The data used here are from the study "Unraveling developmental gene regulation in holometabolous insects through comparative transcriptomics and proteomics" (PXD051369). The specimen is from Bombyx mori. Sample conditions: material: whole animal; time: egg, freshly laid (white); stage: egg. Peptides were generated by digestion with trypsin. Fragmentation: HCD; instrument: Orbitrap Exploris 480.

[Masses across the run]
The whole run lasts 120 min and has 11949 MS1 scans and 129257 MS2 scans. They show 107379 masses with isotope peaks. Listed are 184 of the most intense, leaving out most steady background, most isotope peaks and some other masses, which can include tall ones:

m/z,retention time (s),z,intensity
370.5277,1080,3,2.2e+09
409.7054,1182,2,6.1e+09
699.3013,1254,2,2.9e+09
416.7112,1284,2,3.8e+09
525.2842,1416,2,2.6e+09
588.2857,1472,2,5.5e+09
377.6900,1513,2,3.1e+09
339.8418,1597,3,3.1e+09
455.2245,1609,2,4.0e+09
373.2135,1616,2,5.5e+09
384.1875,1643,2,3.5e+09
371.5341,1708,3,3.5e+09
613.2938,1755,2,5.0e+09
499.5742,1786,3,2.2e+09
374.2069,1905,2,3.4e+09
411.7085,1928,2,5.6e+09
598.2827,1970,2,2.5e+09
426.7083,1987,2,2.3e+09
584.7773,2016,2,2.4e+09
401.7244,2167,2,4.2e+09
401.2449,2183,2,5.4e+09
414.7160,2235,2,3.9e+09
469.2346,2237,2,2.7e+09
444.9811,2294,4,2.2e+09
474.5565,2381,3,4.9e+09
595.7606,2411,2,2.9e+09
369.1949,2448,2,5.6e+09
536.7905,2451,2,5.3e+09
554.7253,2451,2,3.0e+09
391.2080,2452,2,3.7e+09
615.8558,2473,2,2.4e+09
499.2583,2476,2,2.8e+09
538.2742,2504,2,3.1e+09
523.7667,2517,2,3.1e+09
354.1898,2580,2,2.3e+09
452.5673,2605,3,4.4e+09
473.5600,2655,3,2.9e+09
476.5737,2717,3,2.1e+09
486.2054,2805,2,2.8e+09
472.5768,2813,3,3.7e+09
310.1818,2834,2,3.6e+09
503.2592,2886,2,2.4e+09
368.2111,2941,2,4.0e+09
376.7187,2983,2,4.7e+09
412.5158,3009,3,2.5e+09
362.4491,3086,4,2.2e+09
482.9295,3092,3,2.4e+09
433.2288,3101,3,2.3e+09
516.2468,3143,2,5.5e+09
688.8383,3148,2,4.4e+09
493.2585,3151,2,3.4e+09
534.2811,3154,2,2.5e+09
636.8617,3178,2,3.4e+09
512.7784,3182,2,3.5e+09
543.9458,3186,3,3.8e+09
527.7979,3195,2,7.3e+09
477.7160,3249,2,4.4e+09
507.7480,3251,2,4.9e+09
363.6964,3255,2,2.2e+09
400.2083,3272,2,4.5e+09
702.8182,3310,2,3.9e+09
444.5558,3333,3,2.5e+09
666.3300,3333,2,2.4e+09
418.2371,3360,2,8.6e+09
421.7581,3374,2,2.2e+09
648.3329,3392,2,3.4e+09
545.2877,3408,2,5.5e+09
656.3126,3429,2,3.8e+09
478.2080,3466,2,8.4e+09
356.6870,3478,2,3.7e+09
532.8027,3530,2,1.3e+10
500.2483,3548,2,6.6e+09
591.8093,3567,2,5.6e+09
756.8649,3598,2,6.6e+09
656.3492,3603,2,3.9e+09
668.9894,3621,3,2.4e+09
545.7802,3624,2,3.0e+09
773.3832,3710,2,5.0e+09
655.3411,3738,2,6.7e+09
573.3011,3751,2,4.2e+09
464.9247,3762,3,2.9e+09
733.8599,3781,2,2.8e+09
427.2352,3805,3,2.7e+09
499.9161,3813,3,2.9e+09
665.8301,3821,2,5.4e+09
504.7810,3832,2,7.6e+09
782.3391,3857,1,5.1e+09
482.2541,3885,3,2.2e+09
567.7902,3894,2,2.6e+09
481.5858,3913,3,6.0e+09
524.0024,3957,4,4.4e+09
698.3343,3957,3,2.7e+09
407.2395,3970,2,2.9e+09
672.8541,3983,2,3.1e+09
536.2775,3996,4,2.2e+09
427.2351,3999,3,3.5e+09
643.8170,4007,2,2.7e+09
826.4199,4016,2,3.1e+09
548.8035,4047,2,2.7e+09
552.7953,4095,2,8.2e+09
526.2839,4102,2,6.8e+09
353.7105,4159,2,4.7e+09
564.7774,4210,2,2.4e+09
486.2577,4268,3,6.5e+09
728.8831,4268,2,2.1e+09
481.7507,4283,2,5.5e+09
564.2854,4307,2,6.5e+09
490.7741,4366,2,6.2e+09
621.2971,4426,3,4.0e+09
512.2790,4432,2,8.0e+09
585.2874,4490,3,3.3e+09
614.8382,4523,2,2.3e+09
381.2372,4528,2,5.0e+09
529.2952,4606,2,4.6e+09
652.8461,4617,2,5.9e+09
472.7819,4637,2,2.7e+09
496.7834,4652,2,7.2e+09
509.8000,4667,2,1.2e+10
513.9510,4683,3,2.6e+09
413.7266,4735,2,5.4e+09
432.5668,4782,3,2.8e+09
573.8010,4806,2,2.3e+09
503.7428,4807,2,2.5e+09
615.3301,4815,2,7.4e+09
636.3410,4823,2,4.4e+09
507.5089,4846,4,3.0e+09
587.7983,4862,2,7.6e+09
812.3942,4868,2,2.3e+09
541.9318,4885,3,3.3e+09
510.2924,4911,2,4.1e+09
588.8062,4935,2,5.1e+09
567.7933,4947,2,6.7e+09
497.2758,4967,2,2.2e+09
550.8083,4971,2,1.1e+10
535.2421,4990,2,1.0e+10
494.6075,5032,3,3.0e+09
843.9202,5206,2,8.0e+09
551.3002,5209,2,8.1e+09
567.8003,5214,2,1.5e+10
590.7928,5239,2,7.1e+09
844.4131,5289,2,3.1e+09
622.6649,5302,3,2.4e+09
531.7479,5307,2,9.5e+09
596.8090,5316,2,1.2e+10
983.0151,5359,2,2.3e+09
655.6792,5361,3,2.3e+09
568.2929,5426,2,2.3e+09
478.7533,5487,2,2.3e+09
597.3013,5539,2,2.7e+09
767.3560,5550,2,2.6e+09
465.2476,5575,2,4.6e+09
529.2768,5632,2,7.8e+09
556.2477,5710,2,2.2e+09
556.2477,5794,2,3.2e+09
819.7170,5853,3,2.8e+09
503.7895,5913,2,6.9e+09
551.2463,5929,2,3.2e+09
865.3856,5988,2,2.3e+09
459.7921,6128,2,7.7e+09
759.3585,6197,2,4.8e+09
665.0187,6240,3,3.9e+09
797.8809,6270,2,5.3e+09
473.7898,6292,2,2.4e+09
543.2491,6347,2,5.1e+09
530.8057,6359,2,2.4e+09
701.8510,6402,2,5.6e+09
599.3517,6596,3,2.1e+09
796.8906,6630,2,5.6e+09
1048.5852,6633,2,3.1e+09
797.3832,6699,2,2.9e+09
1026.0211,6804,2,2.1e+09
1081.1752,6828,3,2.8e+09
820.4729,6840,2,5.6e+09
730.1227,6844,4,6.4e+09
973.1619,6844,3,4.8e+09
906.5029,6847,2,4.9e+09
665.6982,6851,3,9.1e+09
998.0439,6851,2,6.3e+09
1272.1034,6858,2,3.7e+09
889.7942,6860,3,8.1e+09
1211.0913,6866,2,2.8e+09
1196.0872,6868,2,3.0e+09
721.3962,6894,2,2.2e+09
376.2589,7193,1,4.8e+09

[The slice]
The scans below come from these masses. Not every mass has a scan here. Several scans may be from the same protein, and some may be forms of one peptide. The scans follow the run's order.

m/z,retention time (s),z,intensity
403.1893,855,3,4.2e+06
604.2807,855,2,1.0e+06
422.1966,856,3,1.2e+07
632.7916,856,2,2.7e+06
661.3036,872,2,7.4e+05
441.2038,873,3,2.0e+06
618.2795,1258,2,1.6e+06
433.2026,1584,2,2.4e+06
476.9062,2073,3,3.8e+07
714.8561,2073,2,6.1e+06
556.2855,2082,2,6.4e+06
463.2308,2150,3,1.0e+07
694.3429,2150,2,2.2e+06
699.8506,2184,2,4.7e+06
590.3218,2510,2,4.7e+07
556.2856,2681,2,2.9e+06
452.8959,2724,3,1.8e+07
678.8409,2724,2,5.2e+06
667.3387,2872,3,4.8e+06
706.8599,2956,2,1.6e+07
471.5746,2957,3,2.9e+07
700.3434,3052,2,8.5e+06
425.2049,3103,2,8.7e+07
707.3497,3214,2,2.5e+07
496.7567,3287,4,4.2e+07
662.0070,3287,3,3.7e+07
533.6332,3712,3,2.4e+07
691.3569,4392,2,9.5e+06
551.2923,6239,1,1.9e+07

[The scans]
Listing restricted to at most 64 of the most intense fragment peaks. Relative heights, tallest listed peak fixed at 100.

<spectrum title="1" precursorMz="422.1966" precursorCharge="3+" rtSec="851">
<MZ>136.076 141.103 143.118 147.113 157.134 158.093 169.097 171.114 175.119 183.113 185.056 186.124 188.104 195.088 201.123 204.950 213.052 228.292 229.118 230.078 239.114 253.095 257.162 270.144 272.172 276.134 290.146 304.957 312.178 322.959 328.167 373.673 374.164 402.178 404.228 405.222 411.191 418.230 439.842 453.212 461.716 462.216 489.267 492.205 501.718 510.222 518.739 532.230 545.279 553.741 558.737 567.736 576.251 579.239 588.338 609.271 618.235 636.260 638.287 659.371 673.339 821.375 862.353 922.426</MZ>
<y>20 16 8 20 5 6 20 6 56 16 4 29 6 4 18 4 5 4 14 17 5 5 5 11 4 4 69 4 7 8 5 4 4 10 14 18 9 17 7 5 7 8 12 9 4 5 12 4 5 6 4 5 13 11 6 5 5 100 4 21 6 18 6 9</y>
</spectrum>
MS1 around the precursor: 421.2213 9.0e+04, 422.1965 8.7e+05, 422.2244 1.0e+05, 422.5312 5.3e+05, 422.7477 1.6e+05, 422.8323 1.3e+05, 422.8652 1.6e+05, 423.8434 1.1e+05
Proposed sequence: LDNTK(+57.02)GSSDDR
Match confidence: fairly high
Runners-up: none found
Protein: Low molecular mass lipoprotein PBMHP-6 (P09334)
Ions assigned: 158.093 y1-NH3; 175.119 y1; 201.123 a2; 229.118 b2; 230.078 internal DN; 290.146 y2; 411.191 y7 2+; 461.716 y8 2+; 462.216 y8 2+ isotope; 492.205 y4; 510.222 y9-NH3 2+; 518.739 y9 2+; 567.736 y10-NH3 2+; 576.251 y10 2+; 579.239 y5; 636.260 y6; 821.375 y7; 922.426 y8

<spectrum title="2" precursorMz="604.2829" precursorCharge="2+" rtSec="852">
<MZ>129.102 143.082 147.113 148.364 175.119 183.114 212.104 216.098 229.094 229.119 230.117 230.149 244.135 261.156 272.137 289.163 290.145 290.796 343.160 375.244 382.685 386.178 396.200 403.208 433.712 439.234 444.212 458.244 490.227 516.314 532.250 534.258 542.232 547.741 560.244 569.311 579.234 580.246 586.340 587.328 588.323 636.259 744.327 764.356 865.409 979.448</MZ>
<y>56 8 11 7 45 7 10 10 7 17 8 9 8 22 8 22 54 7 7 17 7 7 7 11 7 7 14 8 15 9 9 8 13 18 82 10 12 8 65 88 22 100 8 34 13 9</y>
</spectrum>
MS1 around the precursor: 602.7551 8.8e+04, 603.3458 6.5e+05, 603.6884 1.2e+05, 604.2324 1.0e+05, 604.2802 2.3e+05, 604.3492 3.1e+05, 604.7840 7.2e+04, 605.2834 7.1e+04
Relative to scan 1, this peptide measures about 57.02 Da lighter. The peaks in common include scan 1's b2, y1, y2, y5 and y6. Moved by the same mass, divided by the ion's charge: that scan's y7 to 764.356, y7 2+ to 382.685, y8 to 865.409, y9 2+ to 490.227, y10 2+ to 547.741.
Proposed sequence: LDNTKGSSDDR
Match confidence: high
Runners-up: none found
Protein: Low molecular mass lipoprotein PBMHP-6 (P09334)
Ions assigned: 175.119 y1; 229.119 b2; 272.137 y2-H2O; 290.145 y2; 343.160 b3; 382.685 y7 2+; 444.212 b4; 490.227 y9 2+; 547.741 y10 2+; 579.234 y5; 636.259 y6; 764.356 y7; 865.409 y8; 979.448 y9

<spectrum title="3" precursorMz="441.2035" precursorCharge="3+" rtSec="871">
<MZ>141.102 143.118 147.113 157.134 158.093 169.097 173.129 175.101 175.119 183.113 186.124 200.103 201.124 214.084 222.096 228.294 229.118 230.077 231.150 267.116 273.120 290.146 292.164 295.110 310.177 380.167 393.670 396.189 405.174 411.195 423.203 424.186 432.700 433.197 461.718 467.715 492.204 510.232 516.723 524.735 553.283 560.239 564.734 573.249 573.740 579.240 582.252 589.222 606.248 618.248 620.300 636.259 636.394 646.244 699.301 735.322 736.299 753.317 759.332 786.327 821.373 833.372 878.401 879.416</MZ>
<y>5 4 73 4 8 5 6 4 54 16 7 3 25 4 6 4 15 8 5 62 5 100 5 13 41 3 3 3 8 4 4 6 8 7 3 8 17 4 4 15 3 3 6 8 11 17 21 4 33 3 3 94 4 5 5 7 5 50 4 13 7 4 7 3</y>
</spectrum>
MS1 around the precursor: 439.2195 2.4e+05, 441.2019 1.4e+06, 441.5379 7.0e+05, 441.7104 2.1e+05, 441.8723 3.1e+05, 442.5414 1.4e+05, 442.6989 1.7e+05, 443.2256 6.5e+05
Relative to scan 1, the neutral mass is about 57.02 Da heavier. The peaks in common include scan 1's b2, y1, y2, y4, y5 and y6. Shifted by that mass: scan 1's y7 to 878.401.
Proposed sequence: LDNTK(+114.03)GSSDDR
Match confidence: fairly high
Runners-up: none found
Protein: Low molecular mass lipoprotein PBMHP-6 (P09334)
Ions assigned: 158.093 y1-NH3; 175.119 y1; 201.124 a2; 229.118 b2; 273.120 y2-NH3; 290.146 y2; 405.174 y3; 492.204 y4; 516.723 b9 2+; 573.249 internal DNTK(+114.03); 579.240 y5; 618.248 y6-H2O; 636.259 y6; 878.401 y7

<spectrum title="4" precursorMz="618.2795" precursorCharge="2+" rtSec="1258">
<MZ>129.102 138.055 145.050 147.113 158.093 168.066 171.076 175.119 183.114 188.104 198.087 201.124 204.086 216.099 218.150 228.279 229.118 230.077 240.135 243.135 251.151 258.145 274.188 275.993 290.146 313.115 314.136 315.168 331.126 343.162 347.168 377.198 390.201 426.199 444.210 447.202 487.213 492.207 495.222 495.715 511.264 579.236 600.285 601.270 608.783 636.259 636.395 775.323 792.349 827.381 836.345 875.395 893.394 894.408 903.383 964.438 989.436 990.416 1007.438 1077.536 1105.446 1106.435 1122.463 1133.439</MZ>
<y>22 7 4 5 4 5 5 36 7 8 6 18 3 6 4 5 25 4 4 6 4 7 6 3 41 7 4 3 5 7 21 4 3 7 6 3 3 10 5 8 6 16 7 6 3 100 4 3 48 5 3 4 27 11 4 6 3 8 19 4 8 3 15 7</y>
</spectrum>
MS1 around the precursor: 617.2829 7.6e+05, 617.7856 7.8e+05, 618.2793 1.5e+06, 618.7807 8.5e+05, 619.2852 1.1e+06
Compared with scan 2, this peptide measures about 27.99 Da heavier. Recurring here: that scan's b2, b3, b4, y1, y2, y5 and y6. Shifted by that mass: that scan's y7 to 792.349, y8 to 893.394, y9 to 1007.438.
Proposed sequence: LDNTK(+27.99)GSSDDR
Match confidence: fairly high
Runners-up: none found
Protein: Low molecular mass lipoprotein PBMHP-6 (P09334)
Ions assigned: 158.093 y1-NH3; 175.119 y1; 188.104 internal NT-CO; 198.087 internal NT-H2O; 201.124 a2; 216.099 internal NT; 229.118 b2; 230.077 internal DN; 240.135 internal TK(+27.99)-H2O; 258.145 internal TK(+27.99); 290.146 y2; 313.115 internal DNT-H2O; 315.168 a3; 331.126 internal DNT; 343.162 b3; 426.199 b4-H2O; 444.210 b4; 447.202 y8 2+; 487.213 internal DNTK(+27.99); 492.207 y4; 495.222 y9-H2O 2+; 495.715 y9-NH3 2+; 579.236 y5; 636.259 y6; 775.323 y7-NH3; 792.349 y7; 875.395 y8-H2O; 893.394 y8; 989.436 y9-H2O; 990.416 y9-NH3; 1007.438 y9; 1105.446 y10-NH3; 1122.463 y10

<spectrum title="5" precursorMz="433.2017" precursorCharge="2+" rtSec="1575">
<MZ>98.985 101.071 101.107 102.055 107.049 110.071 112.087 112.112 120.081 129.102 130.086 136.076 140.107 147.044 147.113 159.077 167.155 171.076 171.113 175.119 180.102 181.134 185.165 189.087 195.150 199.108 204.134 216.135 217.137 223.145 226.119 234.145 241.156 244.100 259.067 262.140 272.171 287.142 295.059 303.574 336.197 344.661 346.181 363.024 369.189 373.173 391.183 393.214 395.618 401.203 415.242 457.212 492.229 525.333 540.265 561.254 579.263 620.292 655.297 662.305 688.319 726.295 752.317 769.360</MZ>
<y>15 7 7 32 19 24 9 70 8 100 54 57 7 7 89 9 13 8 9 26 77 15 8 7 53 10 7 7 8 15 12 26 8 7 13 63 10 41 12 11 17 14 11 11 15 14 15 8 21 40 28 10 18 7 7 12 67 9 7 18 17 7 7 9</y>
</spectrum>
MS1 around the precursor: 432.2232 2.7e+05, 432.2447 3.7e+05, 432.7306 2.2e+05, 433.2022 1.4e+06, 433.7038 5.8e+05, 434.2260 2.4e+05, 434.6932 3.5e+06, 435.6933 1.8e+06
Proposed sequence: (+26.02)-IM(+15.99)STEDK
Match confidence: fairly high
Runners-up: none found
Protein: Low molecular mass lipoprotein PBMHP-6 (P09334)
Ions assigned: 101.107 imm K; 102.055 imm E; 112.112 a1; 129.102 y1-H2O; 130.086 y1-NH3; 140.107 b1; 147.113 y1; 223.145 b2-CH4SO; 262.140 y2; 287.142 b2; 346.181 a3; 373.173 y3-H2O; 391.183 y3; 401.203 precursor-CH4SO 2+; 457.212 b4-H2O; 492.229 y4; 540.265 b5-CH4SO; 561.254 y5-H2O; 579.263 y5; 655.297 b6-CH4SO; 726.295 y6

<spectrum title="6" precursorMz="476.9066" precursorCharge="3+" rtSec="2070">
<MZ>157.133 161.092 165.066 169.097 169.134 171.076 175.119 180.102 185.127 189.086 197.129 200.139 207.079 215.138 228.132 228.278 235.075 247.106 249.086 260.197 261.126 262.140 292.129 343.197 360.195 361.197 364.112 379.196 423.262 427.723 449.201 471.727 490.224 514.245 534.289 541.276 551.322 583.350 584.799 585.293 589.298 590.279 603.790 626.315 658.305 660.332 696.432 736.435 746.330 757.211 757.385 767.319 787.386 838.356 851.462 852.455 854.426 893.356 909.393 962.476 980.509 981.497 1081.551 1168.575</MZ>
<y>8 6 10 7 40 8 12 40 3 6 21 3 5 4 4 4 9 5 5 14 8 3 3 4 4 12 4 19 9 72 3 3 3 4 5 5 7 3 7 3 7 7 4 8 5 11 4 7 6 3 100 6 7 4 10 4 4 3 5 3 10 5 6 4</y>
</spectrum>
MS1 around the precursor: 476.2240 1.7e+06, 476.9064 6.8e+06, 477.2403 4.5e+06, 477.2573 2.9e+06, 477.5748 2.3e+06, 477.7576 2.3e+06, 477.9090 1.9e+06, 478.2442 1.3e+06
Proposed sequence: IM(+15.99)STEDK(+57.02)QYLK
Match confidence: fairly high
Runners-up: none found
Protein: Low molecular mass lipoprotein PBMHP-6 (P09334)
Ions assigned: 197.129 b2-CH4SO; 260.197 y2; 261.126 b2; 423.262 y3; 449.201 b4; 534.289 y4-NH3; 541.276 y8 2+; 551.322 y4; 584.799 y9 2+; 626.315 y10-CH4SO 2+; 658.305 y10 2+; 736.435 y5; 851.462 y6; 962.476 y7-H2O; 980.509 y7; 1081.551 y8; 1168.575 y9

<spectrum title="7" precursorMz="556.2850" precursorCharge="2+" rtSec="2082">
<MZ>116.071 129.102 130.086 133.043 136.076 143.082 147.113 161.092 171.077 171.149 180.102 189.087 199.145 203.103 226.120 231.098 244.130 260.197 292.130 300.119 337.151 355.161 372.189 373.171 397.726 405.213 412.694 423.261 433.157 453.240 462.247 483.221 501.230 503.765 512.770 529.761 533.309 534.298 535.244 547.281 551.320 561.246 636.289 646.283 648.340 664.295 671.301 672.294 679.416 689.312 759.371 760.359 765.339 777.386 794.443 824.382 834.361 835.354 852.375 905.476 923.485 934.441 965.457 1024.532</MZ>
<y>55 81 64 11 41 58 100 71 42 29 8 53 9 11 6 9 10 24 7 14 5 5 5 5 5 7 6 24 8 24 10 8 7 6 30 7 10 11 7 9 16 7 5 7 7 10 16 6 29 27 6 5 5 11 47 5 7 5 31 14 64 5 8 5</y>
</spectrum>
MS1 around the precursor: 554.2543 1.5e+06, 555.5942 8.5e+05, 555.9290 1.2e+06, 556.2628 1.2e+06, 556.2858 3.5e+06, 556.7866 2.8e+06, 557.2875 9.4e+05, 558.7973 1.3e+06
Against scan 6, the neutral mass is about 317.14 Da lighter. Shared peaks include scan 6's y2, y3 and y4.
Proposed sequence: STEDKQYLK
Match confidence: high
Runners-up: none found
Protein: Low molecular mass lipoprotein PBMHP-6 (P09334)
Ions assigned: 129.102 y1-H2O; 130.086 y1-NH3; 136.076 imm Y; 147.113 y1; 161.092 a2; 171.077 b2-H2O; 189.087 b2; 203.103 internal TE-CO; 231.098 internal TE; 244.130 internal DK; 260.197 y2; 292.130 internal QY; 300.119 b3-H2O; 355.161 internal EDK-H2O; 372.189 internal DKQ; 373.171 internal EDK; 397.726 y6 2+; 405.213 internal QYL; 423.261 y3; 433.157 b4; 453.240 y7-H2O 2+; 462.247 y7 2+; 501.230 internal EDKQ; 503.765 y8-H2O 2+; 512.770 y8 2+; 533.309 y4-H2O; 534.298 y4-NH3; 547.281 precursor-H2O 2+; 551.320 y4; 671.301 b6-H2O; 679.416 y5; 689.312 b6; 794.443 y6; 824.382 a7; 834.361 b7-H2O; 835.354 b7-NH3; 852.375 b7; 905.476 y7-H2O; 923.485 y7; 965.457 b8; 1024.532 y8

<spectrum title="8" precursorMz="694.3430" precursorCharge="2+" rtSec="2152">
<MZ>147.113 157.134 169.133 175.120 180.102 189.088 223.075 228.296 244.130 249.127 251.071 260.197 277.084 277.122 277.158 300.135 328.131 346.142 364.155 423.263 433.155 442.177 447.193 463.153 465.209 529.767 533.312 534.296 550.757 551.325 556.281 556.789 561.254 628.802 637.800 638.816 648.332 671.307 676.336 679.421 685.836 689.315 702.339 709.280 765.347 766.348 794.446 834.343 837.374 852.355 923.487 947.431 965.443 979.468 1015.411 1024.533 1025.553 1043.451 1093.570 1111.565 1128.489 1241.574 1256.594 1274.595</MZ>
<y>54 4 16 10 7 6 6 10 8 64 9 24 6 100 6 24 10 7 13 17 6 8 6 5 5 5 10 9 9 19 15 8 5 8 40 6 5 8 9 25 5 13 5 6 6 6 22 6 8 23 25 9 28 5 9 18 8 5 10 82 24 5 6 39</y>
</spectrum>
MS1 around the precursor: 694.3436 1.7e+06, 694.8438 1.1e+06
Against scan 6, this peptide measures about 41.03 Da lighter. Recurring here: scan 6's y2, y3 and y4. Moved by the same mass, divided by the ion's charge: scan 6's y10 2+ to 637.800.
Proposed sequence: IM(+31.99)STEDKQYLK
Match confidence: fairly high
Runners-up: none found
Protein: Low molecular mass lipoprotein PBMHP-6 (P09334)
Ions assigned: 147.113 y1; 189.088 internal ST; 223.075 internal M(+31.99)S-CO; 244.130 internal DK; 249.127 a2; 251.071 internal M(+31.99)S; 260.197 y2; 277.122 b2; 277.158 internal YL; 346.142 b3-H2O; 364.155 b3; 423.263 y3; 433.155 internal STED; 447.193 b4-H2O; 465.209 b4; 533.312 y4-H2O; 534.296 y4-NH3; 551.325 y4; 556.281 y9 2+; 628.802 y10-H2O 2+; 637.800 y10 2+; 679.421 y5; 685.836 precursor-NH3 2+; 709.280 b6; 794.446 y6; 837.374 b7; 923.487 y7; 947.431 b8-H2O; 965.443 b8; 1024.533 y8; 1093.570 y9-H2O; 1111.565 y9; 1128.489 b9; 1241.574 b10; 1256.594 y10-H2O; 1274.595 y10

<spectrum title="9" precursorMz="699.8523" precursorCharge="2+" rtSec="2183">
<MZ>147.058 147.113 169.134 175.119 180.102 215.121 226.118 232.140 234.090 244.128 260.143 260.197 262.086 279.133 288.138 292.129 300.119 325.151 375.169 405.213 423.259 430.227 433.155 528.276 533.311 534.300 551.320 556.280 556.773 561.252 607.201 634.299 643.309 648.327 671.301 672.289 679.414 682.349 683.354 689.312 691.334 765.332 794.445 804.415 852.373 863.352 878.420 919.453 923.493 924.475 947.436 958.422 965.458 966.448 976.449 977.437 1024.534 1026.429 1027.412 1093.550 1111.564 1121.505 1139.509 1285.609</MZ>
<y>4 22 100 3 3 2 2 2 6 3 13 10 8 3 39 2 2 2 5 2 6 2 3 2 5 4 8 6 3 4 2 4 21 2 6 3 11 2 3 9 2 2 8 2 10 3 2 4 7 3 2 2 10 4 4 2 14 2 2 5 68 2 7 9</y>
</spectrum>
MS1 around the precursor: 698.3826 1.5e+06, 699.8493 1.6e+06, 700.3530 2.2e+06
Proposed sequence: unidentified

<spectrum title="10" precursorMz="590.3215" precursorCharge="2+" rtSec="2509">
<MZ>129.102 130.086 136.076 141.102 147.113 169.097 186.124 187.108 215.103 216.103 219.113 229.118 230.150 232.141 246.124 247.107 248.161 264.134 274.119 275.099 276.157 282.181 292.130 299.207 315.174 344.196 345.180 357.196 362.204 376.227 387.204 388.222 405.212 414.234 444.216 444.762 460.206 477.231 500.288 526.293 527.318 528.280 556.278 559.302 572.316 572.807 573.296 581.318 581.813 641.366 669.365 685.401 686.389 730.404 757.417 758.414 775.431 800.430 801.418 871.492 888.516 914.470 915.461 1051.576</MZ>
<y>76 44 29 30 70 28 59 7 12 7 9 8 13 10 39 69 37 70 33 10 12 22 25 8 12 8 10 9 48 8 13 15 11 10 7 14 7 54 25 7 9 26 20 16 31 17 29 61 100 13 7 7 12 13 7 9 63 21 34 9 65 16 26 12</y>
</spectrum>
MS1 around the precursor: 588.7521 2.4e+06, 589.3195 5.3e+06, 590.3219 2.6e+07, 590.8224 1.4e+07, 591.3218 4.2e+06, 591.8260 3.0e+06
Proposed sequence: QYLK(+57.02)LDNTK
Match confidence: medium
Runners-up: none found
Protein: Low molecular mass lipoprotein PBMHP-6 (P09334), if the peptide is right
Ions assigned: 129.102 y1-H2O; 130.086 y1-NH3; 136.076 imm Y; 147.113 y1; 229.118 internal LD; 230.150 y2-H2O; 248.161 y2; 264.134 a2; 274.119 b2-H2O; 275.099 b2-NH3; 292.130 b2; 299.207 internal LK(+57.02); 344.196 y3-H2O; 345.180 y3-NH3; 362.204 y3; 387.204 b3-H2O; 388.222 y6 2+; 405.212 b3; 414.234 internal K(+57.02)LD; 444.762 y7 2+; 460.206 y4-NH3; 477.231 y4; 526.293 y8 2+; 527.318 internal LK(+57.02)LD; 528.280 internal K(+57.02)LDN; 572.316 b4-H2O; 581.318 precursor-H2O 2+; 581.813 precursor-NH3 2+; 685.401 b5-H2O; 686.389 b5-NH3; 757.417 y6-H2O; 775.431 y6; 800.430 b6-H2O; 801.418 b6-NH3; 871.492 y7-NH3; 888.516 y7; 914.470 b7-H2O; 915.461 b7-NH3; 1051.576 y8

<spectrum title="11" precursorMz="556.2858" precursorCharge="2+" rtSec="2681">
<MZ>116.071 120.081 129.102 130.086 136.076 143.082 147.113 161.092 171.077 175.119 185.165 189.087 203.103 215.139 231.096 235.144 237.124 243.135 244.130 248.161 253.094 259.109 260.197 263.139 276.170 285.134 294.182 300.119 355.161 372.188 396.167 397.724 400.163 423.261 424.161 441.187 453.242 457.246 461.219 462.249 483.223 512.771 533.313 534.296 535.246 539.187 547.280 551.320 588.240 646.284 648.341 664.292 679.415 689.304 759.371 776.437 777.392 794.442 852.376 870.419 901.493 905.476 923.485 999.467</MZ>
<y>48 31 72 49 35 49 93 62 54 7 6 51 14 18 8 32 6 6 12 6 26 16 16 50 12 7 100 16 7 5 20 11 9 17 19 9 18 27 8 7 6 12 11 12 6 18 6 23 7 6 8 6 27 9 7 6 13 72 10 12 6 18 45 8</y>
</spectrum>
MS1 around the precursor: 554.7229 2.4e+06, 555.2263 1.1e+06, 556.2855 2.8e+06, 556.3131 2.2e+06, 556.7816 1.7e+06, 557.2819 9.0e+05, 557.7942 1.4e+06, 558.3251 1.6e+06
Same precursor as scan 7, but 10 min later. The peaks in common include that scan's y3, y4, y5, y6, y6 2+, y7, y7 2+ and y8 2+.
Proposed sequence: STEDKQYLK
Match confidence: high
Runners-up: none found
Protein: Low molecular mass lipoprotein PBMHP-6 (P09334)
Ions assigned: 129.102 y1-H2O; 130.086 y1-NH3; 136.076 imm Y; 147.113 y1; 161.092 a2; 171.077 b2-H2O; 189.087 b2; 203.103 internal TE-CO; 231.096 internal TE; 244.130 internal DK; 260.197 y2; 300.119 b3-H2O; 372.188 internal DKQ; 397.724 y6 2+; 423.261 y3; 453.242 y7-H2O 2+; 462.249 y7 2+; 512.771 y8 2+; 533.313 y4-H2O; 534.296 y4-NH3; 547.280 precursor-H2O 2+; 551.320 y4; 679.415 y5; 776.437 y6-H2O; 794.442 y6; 852.376 b7; 905.476 y7-H2O; 923.485 y7

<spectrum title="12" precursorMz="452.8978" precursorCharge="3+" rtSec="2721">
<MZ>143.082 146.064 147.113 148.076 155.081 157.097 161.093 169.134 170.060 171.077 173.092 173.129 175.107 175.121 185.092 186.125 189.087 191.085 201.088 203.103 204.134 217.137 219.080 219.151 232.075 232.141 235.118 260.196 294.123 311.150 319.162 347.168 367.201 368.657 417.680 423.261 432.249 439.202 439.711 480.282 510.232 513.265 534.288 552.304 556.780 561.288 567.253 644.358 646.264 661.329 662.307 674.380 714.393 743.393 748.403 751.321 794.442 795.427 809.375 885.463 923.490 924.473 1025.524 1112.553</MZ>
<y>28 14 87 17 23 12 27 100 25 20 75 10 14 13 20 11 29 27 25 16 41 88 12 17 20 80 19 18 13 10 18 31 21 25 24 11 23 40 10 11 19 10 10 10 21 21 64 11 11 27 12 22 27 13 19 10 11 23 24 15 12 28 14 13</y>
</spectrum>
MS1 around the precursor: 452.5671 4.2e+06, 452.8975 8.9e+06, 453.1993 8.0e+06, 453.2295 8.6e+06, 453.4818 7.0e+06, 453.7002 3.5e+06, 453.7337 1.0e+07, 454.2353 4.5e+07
Relative to scan 8, this peptide measures about 31.00 Da lighter. Recurring here: that scan's y1, y2 and y3.
Proposed sequence: IMSTEDKQ(+0.98)YLK
Match confidence: high
Runners-up: none found
Protein: Low molecular mass lipoprotein PBMHP-6 (P09334)
Ions assigned: 147.113 y1; 217.137 a2; 260.196 y2; 423.261 y3; 513.265 y8 2+; 552.304 y4; 556.780 y9 2+; 795.427 y6; 924.473 y7; 1025.524 y8; 1112.553 y9

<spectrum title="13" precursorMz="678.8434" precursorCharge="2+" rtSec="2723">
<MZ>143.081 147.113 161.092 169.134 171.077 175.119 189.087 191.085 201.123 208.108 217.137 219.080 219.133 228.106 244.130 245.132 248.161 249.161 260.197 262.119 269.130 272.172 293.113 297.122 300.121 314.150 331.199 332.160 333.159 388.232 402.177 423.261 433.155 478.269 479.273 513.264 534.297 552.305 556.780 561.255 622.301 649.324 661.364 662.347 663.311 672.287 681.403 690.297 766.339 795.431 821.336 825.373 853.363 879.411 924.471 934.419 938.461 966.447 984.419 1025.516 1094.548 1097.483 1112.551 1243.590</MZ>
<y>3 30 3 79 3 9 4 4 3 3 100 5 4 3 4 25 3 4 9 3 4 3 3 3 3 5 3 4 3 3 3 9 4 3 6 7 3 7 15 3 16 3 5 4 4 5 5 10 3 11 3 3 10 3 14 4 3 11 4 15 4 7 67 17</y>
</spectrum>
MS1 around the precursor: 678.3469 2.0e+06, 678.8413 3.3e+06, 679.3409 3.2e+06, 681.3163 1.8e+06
Same neutral mass as scan 12, in a different charge state and at about the same time. Shared peaks include scan 12's y3, y4, y6, y7, y8, y8 2+, y9 and y9 2+.
Proposed sequence: IMSTEDKQ(+0.98)YLK
Match confidence: high
Runners-up: none found
Protein: Low molecular mass lipoprotein PBMHP-6 (P09334)
Ions assigned: 147.113 y1; 161.092 internal ST-CO; 171.077 internal ST-H2O; 189.087 internal ST; 191.085 internal MS-CO; 217.137 a2; 219.080 internal MS; 244.130 internal DK; 245.132 b2; 260.197 y2; 293.113 internal Q(+0.98)Y; 314.150 b3-H2O; 332.160 b3; 423.261 y3; 433.155 internal STED; 513.264 y8 2+; 534.297 y4-H2O; 552.305 y4; 556.780 y9 2+; 622.301 y10 2+; 795.431 y6; 924.471 y7; 934.419 b8; 1025.516 y8; 1094.548 y9-H2O; 1097.483 b9; 1112.551 y9; 1243.590 y10

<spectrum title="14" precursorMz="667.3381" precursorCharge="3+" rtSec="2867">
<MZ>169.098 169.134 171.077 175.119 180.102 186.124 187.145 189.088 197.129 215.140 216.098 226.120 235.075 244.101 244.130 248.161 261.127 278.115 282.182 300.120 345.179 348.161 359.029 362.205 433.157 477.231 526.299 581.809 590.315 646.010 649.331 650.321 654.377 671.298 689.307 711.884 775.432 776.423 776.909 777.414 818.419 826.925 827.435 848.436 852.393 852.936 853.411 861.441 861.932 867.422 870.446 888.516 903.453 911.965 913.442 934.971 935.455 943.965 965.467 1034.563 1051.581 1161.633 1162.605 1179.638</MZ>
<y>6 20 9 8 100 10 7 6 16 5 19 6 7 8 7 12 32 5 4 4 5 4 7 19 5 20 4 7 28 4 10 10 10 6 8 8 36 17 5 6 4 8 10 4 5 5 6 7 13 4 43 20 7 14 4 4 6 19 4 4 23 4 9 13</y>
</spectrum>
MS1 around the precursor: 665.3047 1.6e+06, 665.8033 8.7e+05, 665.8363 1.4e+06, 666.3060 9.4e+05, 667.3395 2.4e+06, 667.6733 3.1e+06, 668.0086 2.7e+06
Compared with scan 6, the neutral mass is about 571.29 Da heavier. The peaks in common include scan 6's b2. Moved by the same mass, divided by the ion's charge: scan 6's y8 2+ to 826.925 (y13 2+ here), y9 2+ to 870.446 (y14 2+ here), y10 2+ to 943.965 (y15 2+ here).
Proposed sequence: IM(+15.99)STEDKQYLK(+57.02)LDNTK
Match confidence: medium
Runners-up: none found
Protein: Low molecular mass lipoprotein PBMHP-6 (P09334), if the peptide is right
Ions assigned: 171.077 internal ST-H2O; 189.088 internal ST; 197.129 b2-CH4SO; 216.098 internal NT; 235.075 internal M(+15.99)S; 244.130 internal DK; 248.161 y2; 261.127 b2; 345.179 y3-NH3; 348.161 b3; 362.205 y3; 433.157 internal STED; 477.231 y4; 526.299 y8 2+; 581.809 y9-NH3 2+; 590.315 y5; 646.010 precursor-CH4SO 3+; 711.884 y11 2+; 775.432 y6; 818.419 y13-NH3 2+; 826.925 y13 2+; 861.441 y14-H2O 2+; 861.932 y14-NH3 2+; 870.446 y14 2+; 888.516 y7; 911.965 y15-CH4SO 2+; 935.455 y15-NH3 2+; 943.965 y15 2+; 1051.581 y8; 1161.633 y9-H2O; 1162.605 y9-NH3; 1179.638 y9

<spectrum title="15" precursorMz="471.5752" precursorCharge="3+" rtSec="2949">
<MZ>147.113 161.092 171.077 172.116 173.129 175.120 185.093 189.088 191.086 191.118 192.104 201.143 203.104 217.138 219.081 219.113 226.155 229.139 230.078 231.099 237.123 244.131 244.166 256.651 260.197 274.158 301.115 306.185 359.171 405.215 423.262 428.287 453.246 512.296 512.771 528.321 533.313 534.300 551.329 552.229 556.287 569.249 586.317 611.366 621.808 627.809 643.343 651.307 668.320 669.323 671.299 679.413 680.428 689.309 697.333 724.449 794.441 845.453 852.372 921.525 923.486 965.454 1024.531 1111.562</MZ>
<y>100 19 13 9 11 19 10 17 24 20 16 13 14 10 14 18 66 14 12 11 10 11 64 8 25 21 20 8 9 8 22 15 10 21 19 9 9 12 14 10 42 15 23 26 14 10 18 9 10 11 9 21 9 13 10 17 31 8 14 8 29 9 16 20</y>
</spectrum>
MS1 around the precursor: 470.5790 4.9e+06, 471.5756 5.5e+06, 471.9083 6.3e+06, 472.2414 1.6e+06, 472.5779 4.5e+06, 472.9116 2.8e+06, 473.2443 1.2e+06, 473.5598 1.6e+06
Relative to scan 8, the neutral mass is about 25.03 Da heavier. The peaks in common include that scan's y2, y3, y5, y6, y7, y8, y9 and y9 2+.
Proposed sequence: (+57.02)-IMSTEDKQYLK
Match confidence: medium
Runners-up: none found
Protein: Low molecular mass lipoprotein PBMHP-6 (P09334), if the peptide is right
Ions assigned: 147.113 y1; 260.197 y2; 274.158 a2; 405.215 internal QYL; 423.262 y3; 453.246 y7-H2O 2+; 512.771 y8 2+; 533.313 y4-H2O; 534.300 y4-NH3; 556.287 y9 2+; 621.808 y10 2+; 679.413 y5; 794.441 y6; 923.486 y7; 1024.531 y8; 1111.562 y9

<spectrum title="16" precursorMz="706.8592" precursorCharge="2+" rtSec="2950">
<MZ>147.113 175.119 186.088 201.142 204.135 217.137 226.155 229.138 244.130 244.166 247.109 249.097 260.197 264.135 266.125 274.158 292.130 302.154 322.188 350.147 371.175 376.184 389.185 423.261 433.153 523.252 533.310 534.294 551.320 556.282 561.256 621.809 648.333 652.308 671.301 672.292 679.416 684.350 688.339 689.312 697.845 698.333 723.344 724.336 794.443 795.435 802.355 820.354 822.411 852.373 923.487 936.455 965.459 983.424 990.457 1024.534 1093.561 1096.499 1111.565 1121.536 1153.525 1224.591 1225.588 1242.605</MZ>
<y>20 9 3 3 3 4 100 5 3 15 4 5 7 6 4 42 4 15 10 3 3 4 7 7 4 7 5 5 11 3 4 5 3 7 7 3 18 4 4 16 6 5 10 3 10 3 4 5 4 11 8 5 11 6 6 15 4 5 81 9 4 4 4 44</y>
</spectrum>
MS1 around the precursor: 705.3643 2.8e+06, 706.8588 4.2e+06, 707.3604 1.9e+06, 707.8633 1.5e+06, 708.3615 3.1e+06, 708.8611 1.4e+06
Compared with scan 6, the neutral mass is about 15.99 Da lighter. Shared peaks include that scan's y2, y3 and y4.
Proposed sequence: (+57.02)-IMSTEDKQYLK
Match confidence: medium
Runners-up: none found
Protein: Low molecular mass lipoprotein PBMHP-6 (P09334), if the peptide is right
Ions assigned: 147.113 y1; 244.130 internal DK; 260.197 y2; 264.135 internal QY-CO; 274.158 a2; 292.130 internal QY; 302.154 b2; 371.175 b3-H2O; 389.185 b3; 423.261 y3; 533.310 y4-H2O; 534.294 y4-NH3; 551.320 y4; 556.282 y9 2+; 621.809 y10 2+; 679.416 y5; 794.443 y6; 923.487 y7; 990.457 b8; 1024.534 y8; 1093.561 y9-H2O; 1111.565 y9; 1153.525 b9; 1224.591 y10-H2O; 1225.588 y10-NH3; 1242.605 y10

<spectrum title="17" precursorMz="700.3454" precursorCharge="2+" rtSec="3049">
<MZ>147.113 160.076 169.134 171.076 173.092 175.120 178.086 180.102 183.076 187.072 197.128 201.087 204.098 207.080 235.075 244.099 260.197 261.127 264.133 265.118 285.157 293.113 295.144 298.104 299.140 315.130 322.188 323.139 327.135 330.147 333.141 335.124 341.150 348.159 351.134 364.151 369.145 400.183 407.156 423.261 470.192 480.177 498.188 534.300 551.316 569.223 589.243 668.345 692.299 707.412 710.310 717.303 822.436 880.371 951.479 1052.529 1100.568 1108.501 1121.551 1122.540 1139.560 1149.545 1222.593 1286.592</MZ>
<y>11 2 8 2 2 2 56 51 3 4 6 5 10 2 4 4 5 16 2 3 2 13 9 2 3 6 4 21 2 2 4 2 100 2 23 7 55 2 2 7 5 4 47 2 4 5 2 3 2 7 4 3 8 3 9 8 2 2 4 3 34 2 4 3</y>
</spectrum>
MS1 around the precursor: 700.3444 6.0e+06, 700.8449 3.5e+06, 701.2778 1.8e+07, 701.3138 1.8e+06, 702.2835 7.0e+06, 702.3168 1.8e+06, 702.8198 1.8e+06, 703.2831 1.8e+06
Compared with scan 6, this peptide measures about 29.02 Da lighter. The peaks in common include that scan's b2, y2, y3 and y4. Shifted by that mass: that scan's y5 to 707.412, y6 to 822.436, y7 to 951.479, y8 to 1052.529, y9 to 1139.560.
Proposed sequence: IM(+15.99)STEDK(+27.99)QYLK
Match confidence: fairly high
Runners-up: none found
Protein: Low molecular mass lipoprotein PBMHP-6 (P09334)
Ions assigned: 147.113 y1; 197.128 b2-CH4SO; 260.197 y2; 261.127 b2; 330.147 b3-H2O; 348.159 b3; 423.261 y3; 551.316 y4; 668.345 precursor-CH4SO 2+; 707.412 y5; 822.436 y6; 951.479 y7; 1052.529 y8; 1121.551 y9-H2O; 1122.540 y9-NH3; 1139.560 y9; 1222.593 y10-CH4SO; 1286.592 y10

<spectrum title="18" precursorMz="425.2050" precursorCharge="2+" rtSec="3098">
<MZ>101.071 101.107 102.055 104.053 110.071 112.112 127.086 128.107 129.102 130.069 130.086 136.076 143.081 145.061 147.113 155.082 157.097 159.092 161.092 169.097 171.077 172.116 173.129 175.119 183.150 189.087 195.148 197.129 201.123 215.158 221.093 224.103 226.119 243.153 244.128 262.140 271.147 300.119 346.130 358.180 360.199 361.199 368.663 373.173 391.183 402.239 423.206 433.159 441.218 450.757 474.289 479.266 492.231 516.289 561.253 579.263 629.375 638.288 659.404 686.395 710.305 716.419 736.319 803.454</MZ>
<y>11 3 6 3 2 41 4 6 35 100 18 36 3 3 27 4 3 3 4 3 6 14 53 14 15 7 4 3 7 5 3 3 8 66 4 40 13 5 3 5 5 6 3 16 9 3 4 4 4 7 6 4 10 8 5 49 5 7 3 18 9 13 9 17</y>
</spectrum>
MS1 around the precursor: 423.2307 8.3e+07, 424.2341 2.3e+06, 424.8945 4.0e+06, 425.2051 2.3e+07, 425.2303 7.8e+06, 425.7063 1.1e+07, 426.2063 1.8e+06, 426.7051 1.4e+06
Compared with scan 5, the neutral mass is about 15.99 Da lighter. The peaks in common include scan 5's y1, y2, y3, y4 and y5. Moved by the same mass: that scan's b2 to 271.147, y6 to 710.305.
Proposed sequence: (+26.02)-IMSTEDK
Match confidence: medium
Runners-up: none found
Protein: Low molecular mass lipoprotein PBMHP-6 (P09334), if the peptide is right
Ions assigned: 101.107 imm K; 102.055 imm E; 104.053 imm M; 112.112 a1; 129.102 y1-H2O; 130.086 y1-NH3; 147.113 y1; 243.153 a2; 244.128 y2-H2O; 262.140 y2; 271.147 b2; 358.180 b3; 373.173 y3-H2O; 391.183 y3; 433.159 internal STED; 441.218 b4-H2O; 492.231 y4; 561.253 y5-H2O; 579.263 y5; 710.305 y6

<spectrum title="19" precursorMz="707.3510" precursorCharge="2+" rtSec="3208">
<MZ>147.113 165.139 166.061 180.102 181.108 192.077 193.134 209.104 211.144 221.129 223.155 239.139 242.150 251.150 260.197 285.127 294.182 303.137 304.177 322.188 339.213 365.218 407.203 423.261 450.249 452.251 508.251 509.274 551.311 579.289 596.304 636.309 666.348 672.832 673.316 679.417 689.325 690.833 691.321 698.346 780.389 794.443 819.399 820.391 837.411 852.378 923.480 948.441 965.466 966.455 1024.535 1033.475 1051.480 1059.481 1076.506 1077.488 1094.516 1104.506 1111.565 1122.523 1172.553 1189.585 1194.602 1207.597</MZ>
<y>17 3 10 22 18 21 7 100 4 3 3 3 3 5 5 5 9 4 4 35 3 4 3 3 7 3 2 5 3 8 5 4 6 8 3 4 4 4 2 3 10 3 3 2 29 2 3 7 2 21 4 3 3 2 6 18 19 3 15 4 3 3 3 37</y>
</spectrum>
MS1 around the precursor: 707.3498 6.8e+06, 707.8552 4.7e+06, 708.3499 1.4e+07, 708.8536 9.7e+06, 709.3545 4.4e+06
Against scan 17, this peptide measures about 14.01 Da heavier. Shared peaks include that scan's y1, y2 and y3.
Proposed sequence: (+42.01)-IM(+15.99)STEDKQYLK
Match confidence: medium
Runners-up: none found
Protein: Low molecular mass lipoprotein PBMHP-6 (P09334), if the peptide is right
Ions assigned: 147.113 y1; 239.139 b2-CH4SO; 260.197 y2; 285.127 b2-H2O; 303.137 b2; 423.261 y3; 679.417 y5; 698.346 precursor-H2O 2+; 794.443 y6; 923.480 y7; 1024.535 y8; 1111.565 y9; 1194.602 y10-CH4SO

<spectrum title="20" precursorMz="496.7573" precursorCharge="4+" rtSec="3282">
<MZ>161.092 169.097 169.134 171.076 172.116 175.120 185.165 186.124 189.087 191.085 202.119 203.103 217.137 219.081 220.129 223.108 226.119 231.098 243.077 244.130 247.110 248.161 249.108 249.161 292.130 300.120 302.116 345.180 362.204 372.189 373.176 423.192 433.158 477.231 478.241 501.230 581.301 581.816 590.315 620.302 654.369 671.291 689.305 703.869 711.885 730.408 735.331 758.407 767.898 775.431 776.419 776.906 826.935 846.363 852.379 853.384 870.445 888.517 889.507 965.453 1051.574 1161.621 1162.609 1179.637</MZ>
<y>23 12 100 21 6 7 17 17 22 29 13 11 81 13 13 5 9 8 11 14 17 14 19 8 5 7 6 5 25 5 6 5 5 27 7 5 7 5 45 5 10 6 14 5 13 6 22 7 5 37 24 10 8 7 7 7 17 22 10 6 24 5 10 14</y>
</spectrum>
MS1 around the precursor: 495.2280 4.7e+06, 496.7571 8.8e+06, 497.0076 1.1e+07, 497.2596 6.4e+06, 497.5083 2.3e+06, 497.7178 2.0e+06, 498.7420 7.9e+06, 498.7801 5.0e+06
Relative to scan 13, this peptide measures about 627.33 Da heavier. Shifted by that mass, divided by the ion's charge: that scan's y4 to 1179.637 (y9 here), y8 2+ to 826.935 (y13 2+ here), y9 2+ to 870.445 (y14 2+ here).
Proposed sequence: IMSTEDKQYLK(+57.02)LDNTK
Match confidence: medium
Runners-up: none found
Protein: Low molecular mass lipoprotein PBMHP-6 (P09334), if the peptide is right
Ions assigned: 161.092 internal ST-CO; 171.076 internal ST-H2O; 189.087 internal ST; 191.085 internal MS-CO; 203.103 internal TE-CO; 217.137 a2; 219.081 internal MS; 231.098 internal TE; 244.130 internal DK; 248.161 y2; 292.130 internal QY; 345.180 y3-NH3; 362.204 y3; 372.189 internal DKQ; 433.158 internal STED; 477.231 y4; 501.230 internal EDKQ; 590.315 y5; 654.369 y10 2+; 711.885 y11 2+; 758.407 y6-NH3; 767.898 y12-NH3 2+; 775.431 y6; 826.935 y13 2+; 870.445 y14 2+; 888.517 y7; 1051.574 y8; 1161.621 y9-H2O; 1162.609 y9-NH3; 1179.637 y9

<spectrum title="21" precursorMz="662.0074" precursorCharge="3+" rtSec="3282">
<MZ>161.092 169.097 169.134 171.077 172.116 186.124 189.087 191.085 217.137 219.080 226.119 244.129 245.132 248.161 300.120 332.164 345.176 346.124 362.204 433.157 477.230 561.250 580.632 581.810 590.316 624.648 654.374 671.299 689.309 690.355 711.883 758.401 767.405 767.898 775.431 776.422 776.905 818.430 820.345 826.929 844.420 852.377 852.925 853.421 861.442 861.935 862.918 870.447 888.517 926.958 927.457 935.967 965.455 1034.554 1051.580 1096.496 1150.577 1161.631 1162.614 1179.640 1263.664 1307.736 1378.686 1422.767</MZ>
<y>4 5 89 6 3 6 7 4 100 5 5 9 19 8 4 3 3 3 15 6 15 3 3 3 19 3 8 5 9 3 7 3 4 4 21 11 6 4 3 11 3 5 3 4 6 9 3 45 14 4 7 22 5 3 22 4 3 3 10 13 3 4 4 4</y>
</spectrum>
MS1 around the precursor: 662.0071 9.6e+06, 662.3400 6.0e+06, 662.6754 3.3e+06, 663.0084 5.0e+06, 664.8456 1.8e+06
Against scan 13, this peptide measures about 627.33 Da heavier. Recurring here: that scan's b2 and b3. Moved by the same mass, divided by the ion's charge: scan 13's y4 to 1179.640 (y9 here), y6 to 1422.767 (y11 here), y8 2+ to 826.929 (y13 2+ here), y9 2+ to 870.447 (y14 2+ here), y10 2+ to 935.967 (y15 2+ here).
Proposed sequence: IMSTEDKQYLK(+57.02)LDNTK
Match confidence: medium
Runners-up: none found
Protein: Low molecular mass lipoprotein PBMHP-6 (P09334), if the peptide is right
Ions assigned: 161.092 internal ST-CO; 171.077 internal ST-H2O; 189.087 internal ST; 191.085 internal MS-CO; 217.137 a2; 219.080 internal MS; 244.129 internal DK; 245.132 b2; 248.161 y2; 332.164 b3; 345.176 y3-NH3; 346.124 internal TED; 362.204 y3; 433.157 internal STED; 477.230 y4; 580.632 y14 3+; 581.810 y9-NH3 2+; 590.316 y5; 654.374 y10 2+; 711.883 y11 2+; 758.401 y6-NH3; 767.405 y12-H2O 2+; 767.898 y12-NH3 2+; 775.431 y6; 826.929 y13 2+; 861.442 y14-H2O 2+; 861.935 y14-NH3 2+; 870.447 y14 2+; 888.517 y7; 926.958 y15-H2O 2+; 927.457 y15-NH3 2+; 935.967 y15 2+; 1034.554 y8-NH3; 1051.580 y8; 1096.496 b9; 1161.631 y9-H2O; 1162.614 y9-NH3; 1179.640 y9; 1307.736 y10; 1422.767 y11

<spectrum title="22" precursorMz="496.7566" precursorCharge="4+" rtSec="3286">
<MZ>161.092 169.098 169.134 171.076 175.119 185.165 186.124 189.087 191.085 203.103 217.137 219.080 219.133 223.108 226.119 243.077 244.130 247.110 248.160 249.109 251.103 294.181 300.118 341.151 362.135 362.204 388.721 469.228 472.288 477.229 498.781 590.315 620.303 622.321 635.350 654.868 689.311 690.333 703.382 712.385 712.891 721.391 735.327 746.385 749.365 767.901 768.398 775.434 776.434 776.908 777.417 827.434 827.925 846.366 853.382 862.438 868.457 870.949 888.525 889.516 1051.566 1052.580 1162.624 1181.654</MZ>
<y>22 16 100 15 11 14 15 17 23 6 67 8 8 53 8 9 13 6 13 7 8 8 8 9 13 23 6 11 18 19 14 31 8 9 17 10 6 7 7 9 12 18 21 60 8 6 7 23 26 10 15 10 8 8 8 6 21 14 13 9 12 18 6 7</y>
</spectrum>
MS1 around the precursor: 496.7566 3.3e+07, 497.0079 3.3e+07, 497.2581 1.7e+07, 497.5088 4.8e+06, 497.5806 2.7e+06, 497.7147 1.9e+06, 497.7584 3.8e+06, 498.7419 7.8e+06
Proposed sequence: IMSTEDKQYLK(+57.02)LDNTK
Match confidence: low
Runners-up: none found
Protein: Low molecular mass lipoprotein PBMHP-6 (P09334), if the peptide is right
Ions assigned: 217.137 a2; 248.160 y2; 362.204 y3; 477.229 y4; 590.315 y5; 767.901 y12-NH3 2+; 768.398 y12-NH3 2+ isotope; 775.434 y6; 888.525 y7; 1051.566 y8; 1162.624 y9-NH3

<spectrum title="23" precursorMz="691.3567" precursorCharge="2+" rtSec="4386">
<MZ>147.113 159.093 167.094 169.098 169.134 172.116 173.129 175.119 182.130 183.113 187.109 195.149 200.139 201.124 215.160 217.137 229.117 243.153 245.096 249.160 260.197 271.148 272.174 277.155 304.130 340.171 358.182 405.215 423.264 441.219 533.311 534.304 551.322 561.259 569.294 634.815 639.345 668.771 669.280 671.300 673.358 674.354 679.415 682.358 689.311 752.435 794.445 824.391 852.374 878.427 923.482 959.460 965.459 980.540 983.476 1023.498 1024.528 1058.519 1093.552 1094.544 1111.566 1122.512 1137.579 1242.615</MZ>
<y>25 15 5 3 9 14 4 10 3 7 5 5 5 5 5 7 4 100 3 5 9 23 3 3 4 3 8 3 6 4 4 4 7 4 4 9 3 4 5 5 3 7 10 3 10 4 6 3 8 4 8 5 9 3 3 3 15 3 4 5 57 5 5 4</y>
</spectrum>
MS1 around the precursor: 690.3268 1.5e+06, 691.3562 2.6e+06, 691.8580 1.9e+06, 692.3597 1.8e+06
Proposed sequence: (+26.02)-IMSTEDKQYLK
Match confidence: very low
Runners-up: none found
Protein: Low molecular mass lipoprotein PBMHP-6 (P09334), if the peptide is right
Ions assigned: 147.113 y1; 243.153 a2; 249.160 internal YL-CO; 260.197 y2; 271.148 b2; 277.155 internal YL; 340.171 b3-H2O; 358.182 b3; 405.215 internal QYL; 423.264 y3; 441.219 b4-H2O; 533.311 y4-H2O; 551.322 y4; 679.415 y5; 682.358 precursor-H2O 2+; 794.445 y6; 923.482 y7; 959.460 b8; 1024.528 y8; 1093.552 y9-H2O; 1094.544 y9-NH3; 1111.566 y9; 1122.512 b9; 1242.615 y10

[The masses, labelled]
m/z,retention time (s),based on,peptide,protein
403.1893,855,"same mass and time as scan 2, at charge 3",LDNTKGSSDDR,Low molecular mass lipoprotein PBMHP-6 (P09334)
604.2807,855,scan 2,LDNTKGSSDDR,Low molecular mass lipoprotein PBMHP-6 (P09334)
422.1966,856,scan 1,LDNTK(+57.02)GSSDDR,Low molecular mass lipoprotein PBMHP-6 (P09334)
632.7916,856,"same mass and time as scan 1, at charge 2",LDNTK(+57.02)GSSDDR,Low molecular mass lipoprotein PBMHP-6 (P09334)
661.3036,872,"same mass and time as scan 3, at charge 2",LDNTK(+114.03)GSSDDR,Low molecular mass lipoprotein PBMHP-6 (P09334)
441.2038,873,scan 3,LDNTK(+114.03)GSSDDR,Low molecular mass lipoprotein PBMHP-6 (P09334)
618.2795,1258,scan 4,LDNTK(+27.99)GSSDDR,Low molecular mass lipoprotein PBMHP-6 (P09334)
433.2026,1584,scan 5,(+26.02)-IM(+15.99)STEDK,Low molecular mass lipoprotein PBMHP-6 (P09334)
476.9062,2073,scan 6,IM(+15.99)STEDK(+57.02)QYLK,Low molecular mass lipoprotein PBMHP-6 (P09334)
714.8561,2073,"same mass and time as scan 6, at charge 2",IM(+15.99)STEDK(+57.02)QYLK,Low molecular mass lipoprotein PBMHP-6 (P09334)
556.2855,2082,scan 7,STEDKQYLK,Low molecular mass lipoprotein PBMHP-6 (P09334)
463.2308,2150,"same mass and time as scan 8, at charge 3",IM(+31.99)STEDKQYLK,Low molecular mass lipoprotein PBMHP-6 (P09334)
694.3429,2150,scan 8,IM(+31.99)STEDKQYLK,Low molecular mass lipoprotein PBMHP-6 (P09334)
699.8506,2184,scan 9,not assigned,-
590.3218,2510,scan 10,QYLK(+57.02)LDNTK (uncertain),"Low molecular mass lipoprotein PBMHP-6 (P09334), if the peptide is right"
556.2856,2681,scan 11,STEDKQYLK,Low molecular mass lipoprotein PBMHP-6 (P09334)
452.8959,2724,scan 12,IMSTEDKQ(+0.98)YLK,Low molecular mass lipoprotein PBMHP-6 (P09334)
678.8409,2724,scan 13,IMSTEDKQ(+0.98)YLK,Low molecular mass lipoprotein PBMHP-6 (P09334)
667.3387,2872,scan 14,IM(+15.99)STEDKQYLK(+57.02)LDNTK (uncertain),"Low molecular mass lipoprotein PBMHP-6 (P09334), if the peptide is right"
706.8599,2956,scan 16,(+57.02)-IMSTEDKQYLK (uncertain),"Low molecular mass lipoprotein PBMHP-6 (P09334), if the peptide is right"
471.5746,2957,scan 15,(+57.02)-IMSTEDKQYLK (uncertain),"Low molecular mass lipoprotein PBMHP-6 (P09334), if the peptide is right"
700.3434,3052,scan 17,IM(+15.99)STEDK(+27.99)QYLK,Low molecular mass lipoprotein PBMHP-6 (P09334)
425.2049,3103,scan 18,(+26.02)-IMSTEDK (uncertain),"Low molecular mass lipoprotein PBMHP-6 (P09334), if the peptide is right"
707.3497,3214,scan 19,(+42.01)-IM(+15.99)STEDKQYLK (uncertain),"Low molecular mass lipoprotein PBMHP-6 (P09334), if the peptide is right"
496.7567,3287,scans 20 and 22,IMSTEDKQYLK(+57.02)LDNTK (uncertain),"Low molecular mass lipoprotein PBMHP-6 (P09334), if the peptide is right"
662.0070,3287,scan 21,IMSTEDKQYLK(+57.02)LDNTK (uncertain),"Low molecular mass lipoprotein PBMHP-6 (P09334), if the peptide is right"
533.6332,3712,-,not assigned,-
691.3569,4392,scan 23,(+26.02)-IMSTEDKQYLK (only a guess),"Low molecular mass lipoprotein PBMHP-6 (P09334), if the peptide is right"
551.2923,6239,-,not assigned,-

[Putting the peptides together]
- Scans 1, 2, 3, 4, 5, 6, 7, 8, 11, 12, 13 and 17: 4 peptides of Low molecular mass lipoprotein PBMHP-6 (P09334). These scans cover residues 161-182 of its 256 residues. Scans 10, 14, 15, 16, 18, 19, 20, 21, 22 and 23 may belong here too.